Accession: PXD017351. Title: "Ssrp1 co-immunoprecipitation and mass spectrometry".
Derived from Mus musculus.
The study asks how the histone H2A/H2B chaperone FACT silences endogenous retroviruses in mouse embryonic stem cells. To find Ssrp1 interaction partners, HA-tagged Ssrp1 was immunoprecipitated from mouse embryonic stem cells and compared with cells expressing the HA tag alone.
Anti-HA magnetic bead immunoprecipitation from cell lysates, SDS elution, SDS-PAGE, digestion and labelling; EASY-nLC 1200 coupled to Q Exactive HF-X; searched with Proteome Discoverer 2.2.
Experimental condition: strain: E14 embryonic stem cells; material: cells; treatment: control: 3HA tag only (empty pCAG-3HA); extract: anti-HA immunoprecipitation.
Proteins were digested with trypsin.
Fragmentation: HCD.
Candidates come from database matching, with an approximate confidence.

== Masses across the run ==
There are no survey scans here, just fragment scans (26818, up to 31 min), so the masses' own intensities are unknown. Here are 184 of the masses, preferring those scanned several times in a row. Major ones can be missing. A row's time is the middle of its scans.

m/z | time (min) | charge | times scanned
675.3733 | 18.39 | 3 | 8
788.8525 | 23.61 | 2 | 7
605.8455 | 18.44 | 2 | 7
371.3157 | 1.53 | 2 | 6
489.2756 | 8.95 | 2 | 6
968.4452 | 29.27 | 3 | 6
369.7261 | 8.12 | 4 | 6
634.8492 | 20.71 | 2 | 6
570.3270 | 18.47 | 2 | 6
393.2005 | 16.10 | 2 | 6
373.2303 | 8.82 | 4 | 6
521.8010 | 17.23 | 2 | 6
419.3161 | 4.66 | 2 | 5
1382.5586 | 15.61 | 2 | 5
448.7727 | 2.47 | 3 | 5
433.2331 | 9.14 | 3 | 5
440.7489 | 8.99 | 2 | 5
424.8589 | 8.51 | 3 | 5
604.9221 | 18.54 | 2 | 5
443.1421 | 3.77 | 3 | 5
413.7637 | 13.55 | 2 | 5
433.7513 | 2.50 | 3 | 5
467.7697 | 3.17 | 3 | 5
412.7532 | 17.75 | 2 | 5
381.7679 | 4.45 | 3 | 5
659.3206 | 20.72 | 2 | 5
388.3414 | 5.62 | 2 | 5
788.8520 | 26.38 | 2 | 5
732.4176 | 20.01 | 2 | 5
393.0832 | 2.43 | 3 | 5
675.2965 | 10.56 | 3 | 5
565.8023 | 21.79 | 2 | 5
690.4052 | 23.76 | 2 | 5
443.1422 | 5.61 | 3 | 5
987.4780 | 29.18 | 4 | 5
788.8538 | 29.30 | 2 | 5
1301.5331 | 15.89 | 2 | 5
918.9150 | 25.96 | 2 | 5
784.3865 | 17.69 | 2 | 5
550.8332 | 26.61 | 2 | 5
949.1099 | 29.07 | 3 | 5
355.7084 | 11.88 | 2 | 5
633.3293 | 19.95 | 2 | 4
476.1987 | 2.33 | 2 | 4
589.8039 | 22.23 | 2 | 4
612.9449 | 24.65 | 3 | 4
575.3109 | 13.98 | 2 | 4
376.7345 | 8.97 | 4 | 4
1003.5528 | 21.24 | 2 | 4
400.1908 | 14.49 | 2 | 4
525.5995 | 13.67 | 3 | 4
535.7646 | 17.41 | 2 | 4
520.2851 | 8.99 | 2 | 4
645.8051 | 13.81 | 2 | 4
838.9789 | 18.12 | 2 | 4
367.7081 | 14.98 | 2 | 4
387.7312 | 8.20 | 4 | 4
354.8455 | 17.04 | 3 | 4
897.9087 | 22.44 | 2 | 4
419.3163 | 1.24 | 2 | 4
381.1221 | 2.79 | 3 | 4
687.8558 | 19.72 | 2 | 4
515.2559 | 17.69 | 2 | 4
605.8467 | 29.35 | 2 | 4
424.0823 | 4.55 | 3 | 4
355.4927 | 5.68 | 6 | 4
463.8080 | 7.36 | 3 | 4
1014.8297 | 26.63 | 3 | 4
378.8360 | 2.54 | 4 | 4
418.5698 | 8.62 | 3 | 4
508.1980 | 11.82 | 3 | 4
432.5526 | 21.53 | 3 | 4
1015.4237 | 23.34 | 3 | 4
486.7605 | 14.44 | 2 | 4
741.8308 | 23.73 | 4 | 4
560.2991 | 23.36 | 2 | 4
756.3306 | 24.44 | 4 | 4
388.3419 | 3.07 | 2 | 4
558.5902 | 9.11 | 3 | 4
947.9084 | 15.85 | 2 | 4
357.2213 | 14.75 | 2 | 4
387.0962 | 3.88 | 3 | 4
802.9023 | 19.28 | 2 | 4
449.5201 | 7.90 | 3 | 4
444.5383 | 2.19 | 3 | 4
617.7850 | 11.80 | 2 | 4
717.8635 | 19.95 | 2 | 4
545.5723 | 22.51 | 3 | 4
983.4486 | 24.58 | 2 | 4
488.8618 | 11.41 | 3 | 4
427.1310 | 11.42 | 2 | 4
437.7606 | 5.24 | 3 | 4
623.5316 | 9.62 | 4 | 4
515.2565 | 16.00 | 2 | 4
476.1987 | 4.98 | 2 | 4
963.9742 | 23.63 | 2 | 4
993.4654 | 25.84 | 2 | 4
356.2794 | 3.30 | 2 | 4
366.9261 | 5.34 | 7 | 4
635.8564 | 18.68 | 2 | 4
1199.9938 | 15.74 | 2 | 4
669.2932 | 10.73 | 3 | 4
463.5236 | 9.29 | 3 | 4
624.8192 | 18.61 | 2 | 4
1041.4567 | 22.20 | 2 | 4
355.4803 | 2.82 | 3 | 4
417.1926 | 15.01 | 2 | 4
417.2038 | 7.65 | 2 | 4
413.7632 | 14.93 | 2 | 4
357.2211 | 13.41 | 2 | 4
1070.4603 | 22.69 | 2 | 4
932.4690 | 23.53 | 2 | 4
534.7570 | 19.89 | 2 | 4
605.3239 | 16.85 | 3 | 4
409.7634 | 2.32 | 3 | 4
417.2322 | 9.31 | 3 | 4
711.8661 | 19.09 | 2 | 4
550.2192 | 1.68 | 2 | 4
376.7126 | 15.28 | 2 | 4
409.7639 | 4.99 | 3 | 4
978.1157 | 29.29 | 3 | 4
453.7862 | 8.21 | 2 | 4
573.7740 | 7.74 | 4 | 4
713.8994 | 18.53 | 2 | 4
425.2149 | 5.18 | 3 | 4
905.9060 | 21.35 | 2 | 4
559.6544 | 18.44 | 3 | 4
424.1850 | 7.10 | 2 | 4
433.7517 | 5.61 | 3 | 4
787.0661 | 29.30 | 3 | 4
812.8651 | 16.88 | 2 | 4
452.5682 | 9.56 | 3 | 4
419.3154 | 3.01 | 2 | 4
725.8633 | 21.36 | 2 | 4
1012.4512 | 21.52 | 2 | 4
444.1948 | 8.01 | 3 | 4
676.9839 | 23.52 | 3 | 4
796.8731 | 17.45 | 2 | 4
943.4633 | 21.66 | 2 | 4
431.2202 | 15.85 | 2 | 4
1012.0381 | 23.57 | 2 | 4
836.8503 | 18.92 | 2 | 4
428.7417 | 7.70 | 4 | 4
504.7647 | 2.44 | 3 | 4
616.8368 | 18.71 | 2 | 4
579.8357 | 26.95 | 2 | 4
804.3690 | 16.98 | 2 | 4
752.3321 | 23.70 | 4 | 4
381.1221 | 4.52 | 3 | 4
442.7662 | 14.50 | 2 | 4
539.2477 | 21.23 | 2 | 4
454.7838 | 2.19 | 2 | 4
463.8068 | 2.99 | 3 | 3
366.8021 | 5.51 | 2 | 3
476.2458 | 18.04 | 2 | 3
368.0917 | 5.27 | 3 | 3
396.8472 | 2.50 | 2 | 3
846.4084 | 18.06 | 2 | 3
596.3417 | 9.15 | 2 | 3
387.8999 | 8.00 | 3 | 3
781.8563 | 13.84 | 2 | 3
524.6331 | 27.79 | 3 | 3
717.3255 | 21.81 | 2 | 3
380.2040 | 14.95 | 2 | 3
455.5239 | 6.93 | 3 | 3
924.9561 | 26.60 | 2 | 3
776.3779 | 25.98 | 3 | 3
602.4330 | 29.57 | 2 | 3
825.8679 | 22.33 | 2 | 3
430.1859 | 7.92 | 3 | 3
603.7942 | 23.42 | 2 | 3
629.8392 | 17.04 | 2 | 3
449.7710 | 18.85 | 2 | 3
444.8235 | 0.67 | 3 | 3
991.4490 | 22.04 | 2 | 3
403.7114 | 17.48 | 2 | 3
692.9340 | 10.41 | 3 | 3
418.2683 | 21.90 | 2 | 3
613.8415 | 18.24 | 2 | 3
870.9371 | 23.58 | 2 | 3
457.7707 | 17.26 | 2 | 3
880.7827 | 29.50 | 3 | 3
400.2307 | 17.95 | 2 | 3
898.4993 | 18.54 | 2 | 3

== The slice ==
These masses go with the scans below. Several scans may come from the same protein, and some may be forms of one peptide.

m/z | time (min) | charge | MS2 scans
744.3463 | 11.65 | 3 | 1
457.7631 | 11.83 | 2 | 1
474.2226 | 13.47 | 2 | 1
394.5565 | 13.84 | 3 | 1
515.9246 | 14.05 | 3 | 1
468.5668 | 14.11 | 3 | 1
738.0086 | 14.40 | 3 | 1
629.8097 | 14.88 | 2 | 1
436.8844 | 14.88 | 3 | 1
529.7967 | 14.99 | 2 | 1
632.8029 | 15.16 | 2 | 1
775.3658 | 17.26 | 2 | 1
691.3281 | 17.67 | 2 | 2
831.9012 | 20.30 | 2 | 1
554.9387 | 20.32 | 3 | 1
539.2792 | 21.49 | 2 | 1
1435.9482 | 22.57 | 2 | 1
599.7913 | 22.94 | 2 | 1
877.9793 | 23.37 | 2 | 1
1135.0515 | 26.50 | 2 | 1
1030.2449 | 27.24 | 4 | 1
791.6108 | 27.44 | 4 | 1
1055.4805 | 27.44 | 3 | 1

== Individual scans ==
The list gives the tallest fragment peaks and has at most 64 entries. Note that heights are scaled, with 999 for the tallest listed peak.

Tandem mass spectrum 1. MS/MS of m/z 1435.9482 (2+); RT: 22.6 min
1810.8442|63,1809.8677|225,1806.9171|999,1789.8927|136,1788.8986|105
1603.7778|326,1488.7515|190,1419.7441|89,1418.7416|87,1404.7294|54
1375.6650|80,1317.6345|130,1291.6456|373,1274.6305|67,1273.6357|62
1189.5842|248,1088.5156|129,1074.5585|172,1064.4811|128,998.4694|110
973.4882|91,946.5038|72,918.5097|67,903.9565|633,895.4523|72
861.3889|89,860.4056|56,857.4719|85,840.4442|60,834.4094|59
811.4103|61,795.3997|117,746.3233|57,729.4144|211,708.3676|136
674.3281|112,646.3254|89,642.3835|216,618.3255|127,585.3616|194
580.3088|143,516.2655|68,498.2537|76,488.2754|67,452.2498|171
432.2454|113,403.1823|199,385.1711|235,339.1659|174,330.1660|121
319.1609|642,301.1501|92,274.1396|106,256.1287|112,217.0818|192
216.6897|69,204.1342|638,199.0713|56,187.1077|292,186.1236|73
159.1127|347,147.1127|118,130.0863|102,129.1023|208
Leading candidate: no confident match

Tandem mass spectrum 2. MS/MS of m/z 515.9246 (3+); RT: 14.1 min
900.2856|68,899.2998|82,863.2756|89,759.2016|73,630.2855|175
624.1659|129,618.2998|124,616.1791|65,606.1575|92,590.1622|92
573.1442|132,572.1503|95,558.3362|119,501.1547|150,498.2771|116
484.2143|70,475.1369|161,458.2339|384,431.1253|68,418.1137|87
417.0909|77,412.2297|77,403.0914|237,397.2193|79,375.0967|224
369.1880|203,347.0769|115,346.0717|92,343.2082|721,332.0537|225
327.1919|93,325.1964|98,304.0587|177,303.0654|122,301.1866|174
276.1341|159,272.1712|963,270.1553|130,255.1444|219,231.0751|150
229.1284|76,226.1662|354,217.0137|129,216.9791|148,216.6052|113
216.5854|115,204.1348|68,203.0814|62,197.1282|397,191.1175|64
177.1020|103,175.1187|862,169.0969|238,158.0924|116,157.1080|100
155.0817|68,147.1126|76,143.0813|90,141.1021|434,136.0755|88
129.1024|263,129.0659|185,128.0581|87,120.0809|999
Leading candidate: AAPAPPGC[+58.0055]HQNGVIR, high
Annotation: 143.08 is b2, 157.11 is y1-H2O, 158.09 is y1-NH3, 175.12 is y1, 412.23 is y7++, 558.34 is y5, 618.30 is y11++

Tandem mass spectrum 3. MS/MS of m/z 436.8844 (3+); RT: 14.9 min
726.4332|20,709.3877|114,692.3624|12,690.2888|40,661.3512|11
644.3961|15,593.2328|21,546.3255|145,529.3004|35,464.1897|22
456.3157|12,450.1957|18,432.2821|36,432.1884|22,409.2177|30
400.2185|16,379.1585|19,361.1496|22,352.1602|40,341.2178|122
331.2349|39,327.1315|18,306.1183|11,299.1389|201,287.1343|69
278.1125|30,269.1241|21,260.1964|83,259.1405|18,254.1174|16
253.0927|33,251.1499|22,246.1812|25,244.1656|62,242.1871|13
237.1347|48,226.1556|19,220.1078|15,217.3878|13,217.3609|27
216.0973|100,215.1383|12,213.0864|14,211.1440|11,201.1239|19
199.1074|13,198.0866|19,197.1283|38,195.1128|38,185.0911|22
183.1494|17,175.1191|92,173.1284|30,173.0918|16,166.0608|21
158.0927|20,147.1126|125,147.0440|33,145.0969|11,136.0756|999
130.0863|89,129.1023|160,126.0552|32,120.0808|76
Leading candidate: LHTGPLPEQC[+58.0055]R, high
Annotation: 158.09 is y1-NH3, 175.12 is y1, 251.15 is b2, 409.22 is b4, 464.19 is y3, 593.23 is y4, 690.29 is y5

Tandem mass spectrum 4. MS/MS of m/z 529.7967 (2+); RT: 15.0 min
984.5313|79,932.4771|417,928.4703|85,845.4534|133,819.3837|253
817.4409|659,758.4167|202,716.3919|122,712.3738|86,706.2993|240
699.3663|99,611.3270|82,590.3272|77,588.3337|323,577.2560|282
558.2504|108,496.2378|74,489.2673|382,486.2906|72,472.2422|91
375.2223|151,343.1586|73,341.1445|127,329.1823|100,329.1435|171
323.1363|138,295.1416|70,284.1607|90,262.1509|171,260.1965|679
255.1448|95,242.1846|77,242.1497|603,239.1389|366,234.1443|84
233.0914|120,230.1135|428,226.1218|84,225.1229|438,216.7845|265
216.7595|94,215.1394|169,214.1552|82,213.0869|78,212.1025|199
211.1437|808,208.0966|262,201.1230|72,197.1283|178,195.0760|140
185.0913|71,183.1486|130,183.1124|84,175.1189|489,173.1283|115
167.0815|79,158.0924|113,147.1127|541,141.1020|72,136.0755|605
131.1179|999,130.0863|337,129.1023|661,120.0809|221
Leading candidate: LQTQVNDLK, very high
Annotation: 129.10 is y1-H2O, 130.09 is y1-NH3, 147.11 is y1, 214.16 is a2, 225.12 is b2-NH3, 242.15 is b2, 242.18 is y2-H2O, 260.20 is y2, 329.14 is int. VND, 329.18 is int. TQV, 343.16 is int. NDL, 375.22 is y3, 472.24 is y4-NH3, 489.27 is y4, 588.33 is y5, 699.37 is y6-NH3, 716.39 is y6, 817.44 is y7, 928.47 is y8-NH3

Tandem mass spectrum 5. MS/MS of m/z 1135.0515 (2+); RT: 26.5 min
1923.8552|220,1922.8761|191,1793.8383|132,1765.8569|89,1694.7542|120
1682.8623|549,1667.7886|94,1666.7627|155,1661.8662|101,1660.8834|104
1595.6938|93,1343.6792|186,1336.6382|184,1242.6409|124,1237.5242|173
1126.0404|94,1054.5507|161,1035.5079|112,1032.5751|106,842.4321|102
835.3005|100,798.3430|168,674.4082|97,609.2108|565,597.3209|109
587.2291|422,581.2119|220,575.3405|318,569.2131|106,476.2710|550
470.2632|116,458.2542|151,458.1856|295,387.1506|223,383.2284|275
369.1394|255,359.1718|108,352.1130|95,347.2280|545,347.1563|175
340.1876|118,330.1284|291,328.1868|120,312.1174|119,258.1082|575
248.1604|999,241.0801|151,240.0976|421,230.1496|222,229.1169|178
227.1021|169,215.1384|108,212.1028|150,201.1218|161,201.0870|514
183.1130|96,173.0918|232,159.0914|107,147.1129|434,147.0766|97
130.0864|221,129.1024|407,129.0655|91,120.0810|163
Leading candidate: AEEQEPELTSTPNFVVEVTK with a sodium ion in place of a proton (+21.982 Da) (unlocalised), high
Annotation: 120.08 is immonium F, 129.10 is y1-H2O, 130.09 is y1-NH3, 147.11 is y1, 173.09 is a2, 183.11 is int. VT-H2O, 201.09 is b2, 201.12 is int. VT, 212.10 is int. PN, 215.14 is int. LT, 227.10 is int. EP, 229.12 is int. VE, 230.15 is y2-H2O, 240.10 is int. EQ-H2O, 248.16 is y2, 258.11 is int. EQ, 312.12 is b3-H2O, 328.19 is int. VVE, 330.13 is b3, 347.23 is y3, 359.17 is int. PNF, 369.14 is int. EEQ-H2O, 387.15 is int. EEQ, 458.19 is b4, 458.25 is y4-H2O, 476.27 is y4, 569.21 is b5-H2O, 575.34 is y5, 587.23 is b5, 674.41 is y6, 835.30 is b7, 1032.58 is y9, 1126.04 is prec-H2O++, 1237.52 is b11, 1595.69 is b14, 1666.76 is a15, 1682.86 is y15, 1694.75 is b15, 1793.84 is b16, 1922.88 is b17

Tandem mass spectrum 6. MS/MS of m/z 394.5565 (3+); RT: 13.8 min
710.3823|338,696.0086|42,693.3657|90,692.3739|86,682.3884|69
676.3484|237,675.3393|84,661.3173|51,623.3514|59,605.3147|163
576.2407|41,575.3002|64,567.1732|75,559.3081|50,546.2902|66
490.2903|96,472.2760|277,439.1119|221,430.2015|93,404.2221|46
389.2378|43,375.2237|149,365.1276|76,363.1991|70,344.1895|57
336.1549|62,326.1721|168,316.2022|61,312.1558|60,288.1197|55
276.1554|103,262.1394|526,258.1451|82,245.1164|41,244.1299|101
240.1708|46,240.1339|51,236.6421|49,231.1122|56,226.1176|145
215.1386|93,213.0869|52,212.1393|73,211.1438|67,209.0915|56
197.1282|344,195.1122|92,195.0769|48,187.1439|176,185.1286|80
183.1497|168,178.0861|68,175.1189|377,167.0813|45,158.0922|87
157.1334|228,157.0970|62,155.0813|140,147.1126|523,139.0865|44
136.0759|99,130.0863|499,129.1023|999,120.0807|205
Leading candidate: SPSPNVKPVEK, high
Annotation: 129.10 is y1-H2O, 130.09 is y1-NH3, 147.11 is y1, 157.10 is a2, 167.08 is b2-H2O, 236.64 is y4++, 244.13 is a3, 258.15 is y2-H2O, 276.16 is y2, 326.17 is int. PVE, 375.22 is y3, 404.22 is b8++, 472.28 is y4, 623.35 is int. PSPNVK, 682.39 is a7, 692.37 is b7-H2O, 710.38 is b7

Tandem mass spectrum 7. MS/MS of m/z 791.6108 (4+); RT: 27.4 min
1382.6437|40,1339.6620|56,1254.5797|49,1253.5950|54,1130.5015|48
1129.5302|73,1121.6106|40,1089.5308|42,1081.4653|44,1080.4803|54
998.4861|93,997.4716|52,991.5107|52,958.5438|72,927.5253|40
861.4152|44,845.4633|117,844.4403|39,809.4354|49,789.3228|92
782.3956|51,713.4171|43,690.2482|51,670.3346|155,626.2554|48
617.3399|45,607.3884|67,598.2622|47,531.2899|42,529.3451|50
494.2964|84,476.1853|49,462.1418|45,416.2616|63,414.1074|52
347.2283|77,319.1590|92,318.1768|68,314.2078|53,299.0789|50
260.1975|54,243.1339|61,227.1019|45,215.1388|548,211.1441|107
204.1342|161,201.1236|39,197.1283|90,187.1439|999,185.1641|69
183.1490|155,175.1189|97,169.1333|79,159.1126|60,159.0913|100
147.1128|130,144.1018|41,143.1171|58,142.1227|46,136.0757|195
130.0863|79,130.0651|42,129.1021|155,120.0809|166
Leading candidate: TLVLDC[+58.0055]HYPEDEIGHEDEAESDIFSIK with an M+1 precursor, high
Annotation: 120.08 is immonium F, 129.10 is y1-H2O, 130.09 is y1-NH3, 136.08 is immonium Y, 147.11 is y1, 187.14 is a2, 197.13 is b2-H2O, 201.12 is int. SI, 215.14 is b2, 227.10 is int. PE, 243.13 is int. EI, 260.20 is y2, 299.08 is int. C[+58.0055]H, 314.21 is b3, 347.23 is y3, 414.11 is int. DC[+58.0055]H, 462.14 is int. C[+58.0055]HY, 494.30 is y4, 607.39 is y5, 809.44 is y7, 991.51 is y9-H2O, 1080.48 is y19++, 1253.60 is y11, 1382.64 is y12

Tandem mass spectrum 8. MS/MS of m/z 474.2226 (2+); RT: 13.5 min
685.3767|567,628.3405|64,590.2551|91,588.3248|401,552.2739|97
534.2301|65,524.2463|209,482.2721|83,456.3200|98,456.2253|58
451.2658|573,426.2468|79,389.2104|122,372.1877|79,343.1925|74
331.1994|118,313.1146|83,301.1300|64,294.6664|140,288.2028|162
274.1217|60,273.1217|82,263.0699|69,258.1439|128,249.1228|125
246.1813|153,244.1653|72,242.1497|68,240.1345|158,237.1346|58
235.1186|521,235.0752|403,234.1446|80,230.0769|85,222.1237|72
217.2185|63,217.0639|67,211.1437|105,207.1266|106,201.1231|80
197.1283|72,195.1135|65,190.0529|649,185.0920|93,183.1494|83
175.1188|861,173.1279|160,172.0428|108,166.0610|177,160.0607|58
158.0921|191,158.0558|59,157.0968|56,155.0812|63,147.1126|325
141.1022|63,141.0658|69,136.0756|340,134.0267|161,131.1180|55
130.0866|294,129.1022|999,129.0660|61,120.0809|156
Leading candidate: C[+58.0055]TPHYIR, high
Annotation: 134.03 is a1, 136.08 is immonium Y, 158.09 is y1-NH3, 175.12 is y1, 235.08 is a2, 263.07 is b2, 288.20 is y2, 294.67 is y4++, 343.19 is y5++, 451.27 is y3, 588.32 is y4, 685.38 is y5

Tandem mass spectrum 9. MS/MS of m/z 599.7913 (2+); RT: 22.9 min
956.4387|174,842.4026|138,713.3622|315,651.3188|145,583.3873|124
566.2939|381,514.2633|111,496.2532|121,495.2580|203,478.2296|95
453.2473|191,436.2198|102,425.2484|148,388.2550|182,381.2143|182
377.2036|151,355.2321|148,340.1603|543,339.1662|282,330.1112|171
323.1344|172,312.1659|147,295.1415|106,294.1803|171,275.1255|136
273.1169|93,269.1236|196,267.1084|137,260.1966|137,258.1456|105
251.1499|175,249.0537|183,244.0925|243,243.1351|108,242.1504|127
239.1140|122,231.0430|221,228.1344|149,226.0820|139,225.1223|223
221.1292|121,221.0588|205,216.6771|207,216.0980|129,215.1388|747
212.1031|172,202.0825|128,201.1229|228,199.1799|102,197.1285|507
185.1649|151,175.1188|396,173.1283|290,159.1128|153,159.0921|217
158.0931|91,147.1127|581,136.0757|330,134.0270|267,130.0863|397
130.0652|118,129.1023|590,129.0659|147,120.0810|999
Leading candidate: ELNEFANSFK, very high
Annotation: 120.08 is immonium F, 129.10 is y1-H2O, 130.09 is y1-NH3, 147.11 is y1, 215.14 is a2, 225.12 is b2-H2O, 243.14 is b2, 294.18 is y2, 339.17 is b3-H2O, 381.21 is y3, 478.23 is y4-NH3, 495.26 is y4, 566.29 is y5, 713.36 is y6, 842.40 is y7, 956.44 is y8

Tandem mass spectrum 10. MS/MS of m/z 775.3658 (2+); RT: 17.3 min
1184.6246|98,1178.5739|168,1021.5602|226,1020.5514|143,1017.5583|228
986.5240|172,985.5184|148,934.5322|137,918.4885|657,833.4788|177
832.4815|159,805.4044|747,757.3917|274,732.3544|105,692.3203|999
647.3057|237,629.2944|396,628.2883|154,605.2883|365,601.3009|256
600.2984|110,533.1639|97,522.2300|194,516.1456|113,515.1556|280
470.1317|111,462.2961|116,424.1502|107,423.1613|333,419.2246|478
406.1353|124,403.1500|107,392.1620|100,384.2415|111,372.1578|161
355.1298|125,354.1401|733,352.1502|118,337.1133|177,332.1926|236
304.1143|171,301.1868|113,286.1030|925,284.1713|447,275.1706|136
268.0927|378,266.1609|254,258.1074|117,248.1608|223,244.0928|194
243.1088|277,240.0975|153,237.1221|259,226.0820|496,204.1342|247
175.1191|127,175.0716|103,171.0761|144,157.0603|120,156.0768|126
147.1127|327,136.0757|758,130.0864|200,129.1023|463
Leading candidate: ENQC[+58.0055]VIISGESGAGK, high
Annotation: 129.10 is y1-H2O, 130.09 is y1-NH3, 147.11 is y1, 204.13 is y2, 226.08 is b2-H2O, 243.11 is int. NQ, 244.09 is b2, 275.17 is y3, 332.19 is y4, 354.14 is b3-H2O, 419.22 is y5, 515.16 is b4-H2O, 533.16 is b4, 605.29 is y7, 692.32 is y8, 805.40 is y9, 918.49 is y10, 1017.56 is y11, 1178.57 is y12

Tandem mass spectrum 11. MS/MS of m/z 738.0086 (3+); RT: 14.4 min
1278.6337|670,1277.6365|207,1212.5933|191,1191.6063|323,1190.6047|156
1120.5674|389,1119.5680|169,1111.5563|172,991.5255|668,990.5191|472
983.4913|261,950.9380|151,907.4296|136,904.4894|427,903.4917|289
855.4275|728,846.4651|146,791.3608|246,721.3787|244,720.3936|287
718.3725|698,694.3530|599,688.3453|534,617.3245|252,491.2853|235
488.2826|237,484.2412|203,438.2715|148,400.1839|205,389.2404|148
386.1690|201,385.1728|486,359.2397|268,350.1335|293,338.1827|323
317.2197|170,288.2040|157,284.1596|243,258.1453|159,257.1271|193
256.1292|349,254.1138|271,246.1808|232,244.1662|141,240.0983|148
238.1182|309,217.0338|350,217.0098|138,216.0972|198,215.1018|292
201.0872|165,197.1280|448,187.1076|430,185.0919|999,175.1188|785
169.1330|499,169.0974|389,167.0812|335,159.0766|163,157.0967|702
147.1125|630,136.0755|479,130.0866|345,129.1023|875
Leading candidate: VDPSSQQEETQQHTEEALR, very high
Annotation: 175.12 is y1, 187.11 is a2, 215.10 is b2, 284.16 is a3, 288.20 is y2, 359.24 is y3, 386.17 is int. QQE, 400.18 is int. PSSQ, 488.28 is y4, 617.32 is y5, 718.37 is y6, 791.36 is y13-NH3++, 855.43 is y7, 907.43 is y15++, 950.94 is y16++, 983.49 is y8, 1111.56 is y9, 1212.59 is y10
Likely co-fragmented peptide: VPSAESGGGLQSSAVK/2 at m/z 737.38, with 147.11 is y1, 197.13 is b2, 246.18 is y2, 317.22 is y3, 484.24 is b5, 491.29 is y5, 846.47 is y9, 903.49 is y10, 990.52 is y11, 1119.57 is y12, 1190.60 is y13, 1277.64 is y14

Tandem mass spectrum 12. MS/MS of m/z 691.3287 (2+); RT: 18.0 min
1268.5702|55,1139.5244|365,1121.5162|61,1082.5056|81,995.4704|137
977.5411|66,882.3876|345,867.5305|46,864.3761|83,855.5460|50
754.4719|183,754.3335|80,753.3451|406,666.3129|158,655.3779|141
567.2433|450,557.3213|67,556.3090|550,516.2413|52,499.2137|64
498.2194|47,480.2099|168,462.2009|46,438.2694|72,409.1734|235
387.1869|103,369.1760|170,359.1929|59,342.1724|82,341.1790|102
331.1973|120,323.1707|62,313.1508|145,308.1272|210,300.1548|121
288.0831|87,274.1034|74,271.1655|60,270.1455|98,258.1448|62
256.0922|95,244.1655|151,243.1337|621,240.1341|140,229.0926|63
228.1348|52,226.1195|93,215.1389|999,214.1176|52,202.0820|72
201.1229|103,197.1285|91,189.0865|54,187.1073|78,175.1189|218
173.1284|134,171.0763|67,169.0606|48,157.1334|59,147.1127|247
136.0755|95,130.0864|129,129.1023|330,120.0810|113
Leading candidate: LEGSLESVSATC[+58.0055]K, high
Annotation: 129.10 is y1-H2O, 130.09 is y1-NH3, 147.11 is y1, 173.13 is int. SL-CO, 187.11 is int. SV, 201.12 is int. SL, 215.14 is a2, 240.13 is int. GSL-H2O, 243.13 is b2, 256.09 is int. EGS-H2O, 258.14 is int. GSL, 274.10 is int. EGS, 300.15 is b3, 308.13 is y2, 359.19 is a4, 369.18 is b4-H2O, 387.19 is b4, 409.17 is y3, 462.20 is y4-H2O, 480.21 is y4, 567.24 is y5, 666.31 is y6, 753.35 is y7, 864.38 is y8-H2O, 882.39 is y8, 995.47 is y9, 1082.51 is y10, 1121.52 is y11-H2O, 1139.52 is y11, 1268.57 is y12

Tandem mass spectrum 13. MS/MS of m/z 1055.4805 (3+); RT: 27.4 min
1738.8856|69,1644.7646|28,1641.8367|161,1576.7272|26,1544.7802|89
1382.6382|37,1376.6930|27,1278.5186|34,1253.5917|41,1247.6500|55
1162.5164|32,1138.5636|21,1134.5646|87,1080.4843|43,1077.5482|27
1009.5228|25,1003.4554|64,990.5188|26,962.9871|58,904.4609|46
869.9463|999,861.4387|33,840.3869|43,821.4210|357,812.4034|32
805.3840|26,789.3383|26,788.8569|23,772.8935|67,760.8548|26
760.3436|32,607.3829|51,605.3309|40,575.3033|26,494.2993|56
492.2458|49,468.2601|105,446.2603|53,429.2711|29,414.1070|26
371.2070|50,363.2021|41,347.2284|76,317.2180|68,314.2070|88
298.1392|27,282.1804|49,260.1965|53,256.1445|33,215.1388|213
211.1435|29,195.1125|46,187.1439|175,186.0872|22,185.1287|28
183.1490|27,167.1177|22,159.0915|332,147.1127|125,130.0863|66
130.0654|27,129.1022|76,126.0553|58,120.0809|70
Leading candidate: TLVLDC[+58.0055]HYPEDEIGHEDEAESDIFSIK with an M+2 precursor, high
Annotation: 120.08 is immonium F, 129.10 is y1-H2O, 130.09 is y1-NH3, 147.11 is y1, 187.14 is a2, 215.14 is b2, 260.20 is y2, 314.21 is b3, 347.23 is y3, 414.11 is int. DC[+58.0055]H, 494.30 is y4, 607.38 is y5, 760.34 is y13++, 788.86 is y14++, 840.39 is b7, 1003.46 is b8, 1009.52 is y9, 1080.48 is y19++, 1138.56 is y10, 1253.59 is y11, 1278.52 is b22++, 1382.64 is y12, 1576.73 is y14

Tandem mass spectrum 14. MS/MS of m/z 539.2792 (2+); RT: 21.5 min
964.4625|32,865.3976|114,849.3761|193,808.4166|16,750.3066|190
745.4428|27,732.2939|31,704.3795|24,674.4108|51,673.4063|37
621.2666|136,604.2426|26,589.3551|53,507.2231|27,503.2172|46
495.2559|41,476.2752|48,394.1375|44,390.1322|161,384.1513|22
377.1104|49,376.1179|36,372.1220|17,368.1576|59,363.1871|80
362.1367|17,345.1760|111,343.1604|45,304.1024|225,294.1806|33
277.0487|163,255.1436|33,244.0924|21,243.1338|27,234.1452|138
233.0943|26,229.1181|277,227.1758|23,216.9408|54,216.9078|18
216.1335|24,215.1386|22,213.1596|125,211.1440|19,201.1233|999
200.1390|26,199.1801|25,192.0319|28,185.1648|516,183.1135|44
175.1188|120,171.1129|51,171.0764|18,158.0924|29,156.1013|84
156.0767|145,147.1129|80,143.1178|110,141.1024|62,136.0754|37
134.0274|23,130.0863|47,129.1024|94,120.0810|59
Leading candidate: IVC[+58.0055]DLIESK, high
Annotation: 129.10 is y1-H2O, 130.09 is y1-NH3, 147.11 is y1, 185.16 is a2, 213.16 is b2, 216.13 is y2-H2O, 234.15 is y2, 345.18 is y3-H2O, 363.19 is y3, 376.12 is int. VC[+58.0055]D, 390.13 is int. C[+58.0055]DL, 476.28 is y4, 503.22 is int. C[+58.0055]DLI, 589.36 is y5, 704.38 is y6, 865.40 is y7, 964.46 is y8

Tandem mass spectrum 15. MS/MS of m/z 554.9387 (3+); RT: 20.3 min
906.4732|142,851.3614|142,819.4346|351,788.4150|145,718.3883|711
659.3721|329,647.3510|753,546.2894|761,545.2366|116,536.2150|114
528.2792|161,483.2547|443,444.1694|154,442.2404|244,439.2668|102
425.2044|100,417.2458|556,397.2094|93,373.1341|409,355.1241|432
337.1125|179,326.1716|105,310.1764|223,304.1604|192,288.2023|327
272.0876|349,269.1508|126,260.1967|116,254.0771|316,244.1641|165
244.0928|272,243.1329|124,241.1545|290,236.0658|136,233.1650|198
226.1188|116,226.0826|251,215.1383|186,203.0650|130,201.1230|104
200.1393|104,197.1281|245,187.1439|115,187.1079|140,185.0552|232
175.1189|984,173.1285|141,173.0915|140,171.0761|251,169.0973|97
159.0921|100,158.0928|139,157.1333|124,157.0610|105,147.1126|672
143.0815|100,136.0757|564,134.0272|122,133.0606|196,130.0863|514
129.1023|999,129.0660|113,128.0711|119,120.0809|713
Leading candidate: AKDTIC[+58.0055]ANELEIER, high
Annotation: 158.09 is y1-NH3, 175.12 is y1, 200.14 is b2, 304.16 is y2, 417.25 is y3, 528.28 is y4-H2O, 546.29 is y4, 659.37 is y5, 788.42 is y6

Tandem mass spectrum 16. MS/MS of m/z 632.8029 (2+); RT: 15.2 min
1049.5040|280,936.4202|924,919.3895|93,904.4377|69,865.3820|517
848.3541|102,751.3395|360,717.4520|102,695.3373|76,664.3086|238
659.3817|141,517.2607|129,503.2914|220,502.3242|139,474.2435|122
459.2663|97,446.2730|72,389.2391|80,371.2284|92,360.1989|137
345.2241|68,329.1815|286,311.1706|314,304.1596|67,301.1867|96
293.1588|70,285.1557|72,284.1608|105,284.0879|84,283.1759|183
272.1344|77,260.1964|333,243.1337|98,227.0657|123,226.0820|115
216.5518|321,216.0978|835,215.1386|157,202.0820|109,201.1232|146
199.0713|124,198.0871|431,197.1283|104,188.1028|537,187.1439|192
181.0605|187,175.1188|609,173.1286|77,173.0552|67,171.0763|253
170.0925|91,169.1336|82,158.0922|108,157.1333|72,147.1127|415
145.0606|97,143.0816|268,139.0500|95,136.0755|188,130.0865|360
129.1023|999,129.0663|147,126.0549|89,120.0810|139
Leading candidate: NTLANSC[+58.0055]GTGIR, high
Annotation: 158.09 is y1-NH3, 175.12 is y1, 187.14 is int. TL-CO, 188.10 is a2, 197.13 is int. TL-H2O, 198.09 is b2-H2O, 199.07 is b2-NH3, 202.08 is int. NS, 215.14 is int. TL, 216.10 is b2, 301.19 is a3, 311.17 is b3-H2O, 329.18 is b3, 345.22 is y3, 446.27 is y4, 503.29 is y5, 664.31 is y6, 751.34 is y7, 848.35 is y8-NH3, 865.38 is y8, 919.39 is y9-NH3, 936.42 is y9, 1049.50 is y10

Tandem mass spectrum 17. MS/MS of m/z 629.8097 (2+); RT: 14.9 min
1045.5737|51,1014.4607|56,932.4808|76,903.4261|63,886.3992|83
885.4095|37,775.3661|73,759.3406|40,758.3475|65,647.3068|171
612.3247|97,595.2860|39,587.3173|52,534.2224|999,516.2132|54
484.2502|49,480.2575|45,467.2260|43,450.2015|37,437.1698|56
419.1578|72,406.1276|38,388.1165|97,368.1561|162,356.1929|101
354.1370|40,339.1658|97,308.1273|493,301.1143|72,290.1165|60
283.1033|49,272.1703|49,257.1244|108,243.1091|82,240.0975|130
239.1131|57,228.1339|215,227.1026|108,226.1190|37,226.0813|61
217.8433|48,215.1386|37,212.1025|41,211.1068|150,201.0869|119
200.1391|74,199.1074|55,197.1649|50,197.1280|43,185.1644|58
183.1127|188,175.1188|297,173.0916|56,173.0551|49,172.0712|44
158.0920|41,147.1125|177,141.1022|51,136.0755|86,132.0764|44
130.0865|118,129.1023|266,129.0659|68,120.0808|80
Leading candidate: LNQQQLPEC[+58.0055]K, high
Annotation: 129.10 is y1-H2O, 130.09 is y1-NH3, 147.11 is y1, 199.11 is int. PE-CO, 200.14 is a2, 211.11 is b2-NH3, 227.10 is int. PE, 228.13 is b2, 243.11 is int. NQ, 257.12 is int. QQ, 290.12 is y2-H2O, 308.13 is y2, 339.17 is b3-NH3, 356.19 is b3, 388.12 is int. PEC[+58.0055], 419.16 is y3-H2O, 437.17 is y3, 467.23 is b4-NH3, 484.25 is b4, 516.21 is y4-H2O, 534.22 is y4, 595.29 is b5-NH3, 647.31 is y5, 775.37 is y6, 885.41 is y7-H2O, 886.40 is y7-NH3, 903.43 is y7, 1014.46 is y8-NH3

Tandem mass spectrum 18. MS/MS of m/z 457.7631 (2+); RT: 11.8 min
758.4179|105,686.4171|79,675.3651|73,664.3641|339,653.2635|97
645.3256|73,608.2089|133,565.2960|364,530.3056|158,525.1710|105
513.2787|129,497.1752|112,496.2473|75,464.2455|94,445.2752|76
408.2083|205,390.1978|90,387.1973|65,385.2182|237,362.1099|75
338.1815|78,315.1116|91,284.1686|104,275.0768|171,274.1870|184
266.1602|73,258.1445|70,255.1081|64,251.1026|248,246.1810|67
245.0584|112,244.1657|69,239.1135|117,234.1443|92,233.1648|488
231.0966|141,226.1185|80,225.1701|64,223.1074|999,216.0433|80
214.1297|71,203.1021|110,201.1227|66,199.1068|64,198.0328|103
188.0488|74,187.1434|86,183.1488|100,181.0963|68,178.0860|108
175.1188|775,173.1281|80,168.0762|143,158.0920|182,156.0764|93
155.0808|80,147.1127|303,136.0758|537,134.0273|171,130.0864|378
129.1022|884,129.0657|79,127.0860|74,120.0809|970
Leading candidate: RIDQLNR, moderate
Annotation: 158.09 is y1-NH3, 175.12 is y1, 385.22 is b3, 496.25 is b4-NH3, 513.28 is b4, 530.31 is y4, 645.33 is y5, 758.42 is y6

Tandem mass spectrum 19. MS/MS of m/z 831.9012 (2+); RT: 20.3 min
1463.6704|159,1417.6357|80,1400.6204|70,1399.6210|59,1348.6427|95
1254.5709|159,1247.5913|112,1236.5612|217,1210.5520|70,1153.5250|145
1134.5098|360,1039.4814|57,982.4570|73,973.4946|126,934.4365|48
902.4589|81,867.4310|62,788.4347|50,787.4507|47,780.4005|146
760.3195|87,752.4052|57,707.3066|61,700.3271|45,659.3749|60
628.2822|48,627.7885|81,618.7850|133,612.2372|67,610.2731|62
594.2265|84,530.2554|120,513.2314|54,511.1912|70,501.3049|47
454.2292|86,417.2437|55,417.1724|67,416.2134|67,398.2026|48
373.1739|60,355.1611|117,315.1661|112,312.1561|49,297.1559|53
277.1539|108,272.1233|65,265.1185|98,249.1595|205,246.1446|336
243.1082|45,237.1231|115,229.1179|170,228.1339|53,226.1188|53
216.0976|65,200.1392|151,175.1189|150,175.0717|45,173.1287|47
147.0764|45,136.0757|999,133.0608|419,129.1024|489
The same neutral mass as scan 15, at another charge and at about the same time. Shared peaks include scan 15's b2, y1, y3 and y5.
Leading candidate: AKDTIC[+58.0055]ANELEIER, high
Annotation: 175.12 is y1, 200.14 is b2, 297.16 is b3-H2O, 315.17 is b3, 398.20 is b4-H2O, 416.21 is b4, 417.24 is y3, 659.37 is y5, 902.46 is y7, 973.49 is y8, 1134.51 is y9, 1247.59 is y10, 1348.64 is y11, 1463.67 is y12

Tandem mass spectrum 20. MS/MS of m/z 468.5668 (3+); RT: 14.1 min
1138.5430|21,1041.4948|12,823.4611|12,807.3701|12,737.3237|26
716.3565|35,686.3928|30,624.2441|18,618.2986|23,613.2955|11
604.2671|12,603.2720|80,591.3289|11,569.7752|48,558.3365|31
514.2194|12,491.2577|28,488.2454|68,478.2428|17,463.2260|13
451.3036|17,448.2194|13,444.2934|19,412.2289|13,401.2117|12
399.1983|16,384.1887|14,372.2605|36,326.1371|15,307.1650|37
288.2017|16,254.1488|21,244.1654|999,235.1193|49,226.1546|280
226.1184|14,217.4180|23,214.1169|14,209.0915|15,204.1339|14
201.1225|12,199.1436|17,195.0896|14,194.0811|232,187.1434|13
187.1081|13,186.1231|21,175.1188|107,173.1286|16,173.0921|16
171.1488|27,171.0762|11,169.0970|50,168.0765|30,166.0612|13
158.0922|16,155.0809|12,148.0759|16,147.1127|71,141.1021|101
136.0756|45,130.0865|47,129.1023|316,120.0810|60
Relative to scan 2, the neutral mass is about 142.07 Da lighter. Recurring here: that scan's y1, y5, y7++ and y11++.
Leading candidate: PAPPGC[+58.0055]HQNGVIR, high
Annotation: 141.10 is a2, 158.09 is y1-NH3, 169.10 is b2, 175.12 is y1, 288.20 is y2, 412.23 is y7++, 444.29 is y4, 558.34 is y5, 569.78 is y10++, 618.30 is y11++, 686.39 is y6, 823.46 is y7, 1041.49 is y9, 1138.54 is y10

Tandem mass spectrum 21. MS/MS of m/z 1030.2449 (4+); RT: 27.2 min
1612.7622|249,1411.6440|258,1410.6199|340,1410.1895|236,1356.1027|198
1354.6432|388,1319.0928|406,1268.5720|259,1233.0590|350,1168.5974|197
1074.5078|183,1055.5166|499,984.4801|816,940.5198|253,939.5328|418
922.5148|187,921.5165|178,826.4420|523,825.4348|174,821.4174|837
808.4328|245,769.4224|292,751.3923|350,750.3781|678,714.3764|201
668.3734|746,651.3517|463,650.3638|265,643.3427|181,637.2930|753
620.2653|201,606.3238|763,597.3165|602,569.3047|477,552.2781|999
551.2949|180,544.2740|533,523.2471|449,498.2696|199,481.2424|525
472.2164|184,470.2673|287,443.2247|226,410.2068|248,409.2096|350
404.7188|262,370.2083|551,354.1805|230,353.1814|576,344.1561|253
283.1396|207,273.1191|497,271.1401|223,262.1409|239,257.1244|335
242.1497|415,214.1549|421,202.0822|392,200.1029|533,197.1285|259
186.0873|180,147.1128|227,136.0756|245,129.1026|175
Leading candidate: none found

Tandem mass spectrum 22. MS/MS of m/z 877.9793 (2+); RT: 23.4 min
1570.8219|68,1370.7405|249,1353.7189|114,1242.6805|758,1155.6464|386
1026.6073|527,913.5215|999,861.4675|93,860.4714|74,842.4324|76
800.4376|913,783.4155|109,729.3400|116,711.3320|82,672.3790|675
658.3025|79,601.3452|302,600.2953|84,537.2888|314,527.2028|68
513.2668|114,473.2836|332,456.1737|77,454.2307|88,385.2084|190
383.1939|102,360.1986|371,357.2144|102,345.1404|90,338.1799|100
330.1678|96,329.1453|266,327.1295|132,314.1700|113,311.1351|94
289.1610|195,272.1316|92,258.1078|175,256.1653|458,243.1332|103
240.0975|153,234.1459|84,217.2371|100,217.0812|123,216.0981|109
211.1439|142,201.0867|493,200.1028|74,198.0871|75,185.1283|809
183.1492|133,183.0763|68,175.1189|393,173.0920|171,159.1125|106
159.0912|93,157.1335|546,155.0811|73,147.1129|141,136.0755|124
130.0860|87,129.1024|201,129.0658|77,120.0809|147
Leading candidate: ALAEQSEIIQAQLANR, very high
Annotation: 157.13 is a2, 173.09 is int. AE-CO, 175.12 is y1, 183.08 is int. AE-H2O, 185.13 is b2, 198.09 is int. QS-H2O, 200.10 is int. QA, 201.09 is int. AE, 216.10 is int. QS, 217.08 is int. SE, 240.10 is int. EQ-H2O, 243.13 is int. EI, 256.17 is b3, 258.11 is int. EQ, 289.16 is y2, 311.14 is int. AEQ-H2O, 314.17 is int. LAE, 327.13 is int. EQS-H2O, 329.15 is int. AEQ, 330.17 is int. SEI, 345.14 is int. EQS, 357.21 is a4, 360.20 is y3, 385.21 is b4, 473.28 is y4, 513.27 is b5, 600.30 is b6, 601.35 is y5, 672.38 is y6, 711.33 is b7-H2O, 729.34 is b7, 783.42 is y7-NH3, 800.44 is y7, 842.43 is b8, 913.52 is y8, 1026.61 is y9, 1155.65 is y10, 1242.68 is y11, 1353.72 is y12-NH3, 1370.74 is y12, 1570.82 is y14

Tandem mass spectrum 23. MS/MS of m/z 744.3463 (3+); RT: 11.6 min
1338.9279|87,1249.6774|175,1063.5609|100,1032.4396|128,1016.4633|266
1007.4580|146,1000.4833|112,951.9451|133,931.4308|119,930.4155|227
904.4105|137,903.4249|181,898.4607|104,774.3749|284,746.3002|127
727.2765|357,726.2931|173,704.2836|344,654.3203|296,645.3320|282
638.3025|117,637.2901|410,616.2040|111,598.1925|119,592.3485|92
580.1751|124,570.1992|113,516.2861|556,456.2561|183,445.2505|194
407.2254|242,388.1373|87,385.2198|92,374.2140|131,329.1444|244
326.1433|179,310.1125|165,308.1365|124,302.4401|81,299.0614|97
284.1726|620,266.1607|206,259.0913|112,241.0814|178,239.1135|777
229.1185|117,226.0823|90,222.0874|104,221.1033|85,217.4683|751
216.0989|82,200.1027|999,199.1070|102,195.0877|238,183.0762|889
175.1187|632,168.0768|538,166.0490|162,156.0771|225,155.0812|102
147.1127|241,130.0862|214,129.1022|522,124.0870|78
Leading candidate: AQEEEAKRQEEEEEAAAQR, very high
Annotation: 175.12 is y1, 183.08 is b2-NH3, 200.10 is b2, 329.14 is b3, 374.21 is y3, 388.14 is int. EEE, 445.25 is y4, 516.29 is y5, 570.20 is b5-NH3, 645.33 is y6, 774.37 is y7, 903.42 is y8, 951.95 is y16++, 1007.46 is y17-H2O++, 1016.46 is y17++

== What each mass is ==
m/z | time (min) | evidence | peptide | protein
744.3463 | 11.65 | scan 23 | AQEEEAKRQEEEEEAAAQR | Spout1
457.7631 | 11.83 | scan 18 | RIDQLNR (uncertain) | -
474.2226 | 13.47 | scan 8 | C[+58.0055]TPHYIR | Myo1e (or a close relative)
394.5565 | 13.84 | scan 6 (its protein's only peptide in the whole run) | SPSPNVKPVEK | Bclaf3 (rests on one peptide)
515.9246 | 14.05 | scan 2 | AAPAPPGC[+58.0055]HQNGVIR | Myo1e
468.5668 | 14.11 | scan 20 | PAPPGC[+58.0055]HQNGVIR | Myo1e
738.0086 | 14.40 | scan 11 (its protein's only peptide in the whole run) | VDPSSQQEETQQHTEEALR | Arhgap19 (rests on one peptide)
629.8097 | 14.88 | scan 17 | LNQQQLPEC[+58.0055]K | Spout1
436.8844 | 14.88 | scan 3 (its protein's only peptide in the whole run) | LHTGPLPEQC[+58.0055]R | Med19 (rests on one peptide)
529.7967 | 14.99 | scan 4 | LQTQVNDLK | Friend virus susceptibility 1 (Q3UT63)
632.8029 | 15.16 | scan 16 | NTLANSC[+58.0055]GTGIR | Nacc1 (or a close relative)
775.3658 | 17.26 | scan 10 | ENQC[+58.0055]VIISGESGAGK | Myo1e (or a close relative)
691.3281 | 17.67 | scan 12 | LEGSLESVSATC[+58.0055]K | Cep63
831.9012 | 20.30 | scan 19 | AKDTIC[+58.0055]ANELEIER | Cep63
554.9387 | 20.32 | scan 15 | AKDTIC[+58.0055]ANELEIER | Cep63
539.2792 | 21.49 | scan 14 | IVC[+58.0055]DLIESK | Myo1e
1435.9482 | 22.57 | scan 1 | unlabelled | -
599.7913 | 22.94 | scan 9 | ELNEFANSFK | Friend virus susceptibility 1 (Q3UT63)
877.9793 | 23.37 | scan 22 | ALAEQSEIIQAQLANR | Cep63
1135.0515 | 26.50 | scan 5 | AEEQEPELTSTPNFVVEVTK and a sodium ion in place of a proton (+21.982 Da), position not fixed by the fragments | a variant or close relative of C1qbp
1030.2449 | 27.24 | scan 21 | unlabelled | -
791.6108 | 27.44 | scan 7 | TLVLDC[+58.0055]HYPEDEIGHEDEAESDIFSIK with an M+1 precursor | C1qbp
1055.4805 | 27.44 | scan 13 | TLVLDC[+58.0055]HYPEDEIGHEDEAESDIFSIK with an M+2 precursor | C1qbp

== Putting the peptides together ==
- Scans 2, 8, 10, 14 and 20: 5 peptides of Unconventional myosin-Ie (Myo1e, E9Q634). These scans cover residues 104-118, 445-453, 579-585 and 953-967 of its 1107 residues. 2 of the peptides could also come from a close relative.
- Scans 4 and 9: 2 peptides of Friend virus susceptibility 1 (Q3UT63). These scans cover residues 102-110 and 262-271 of its 537 residues.
- Scans 5, 7 and 13: 2 peptides of Complement component 1 Q subcomponent-binding protein, mitochondrial (C1qbp, O35658) or of its close relatives.
- Scans 12, 15, 19 and 22: 3 peptides of Centrosomal protein of 63 kDa (Cep63, Q3UPP8). These scans cover residues 176-191, 216-229 and 350-362 of its 700 residues.
- Scans 17 and 23: 2 peptides of 28S rRNA (uridine-N(3))-methyltransferase (Spout1, Q3UHX9). These scans cover residues 49-67 and 232-241 of its 385 residues.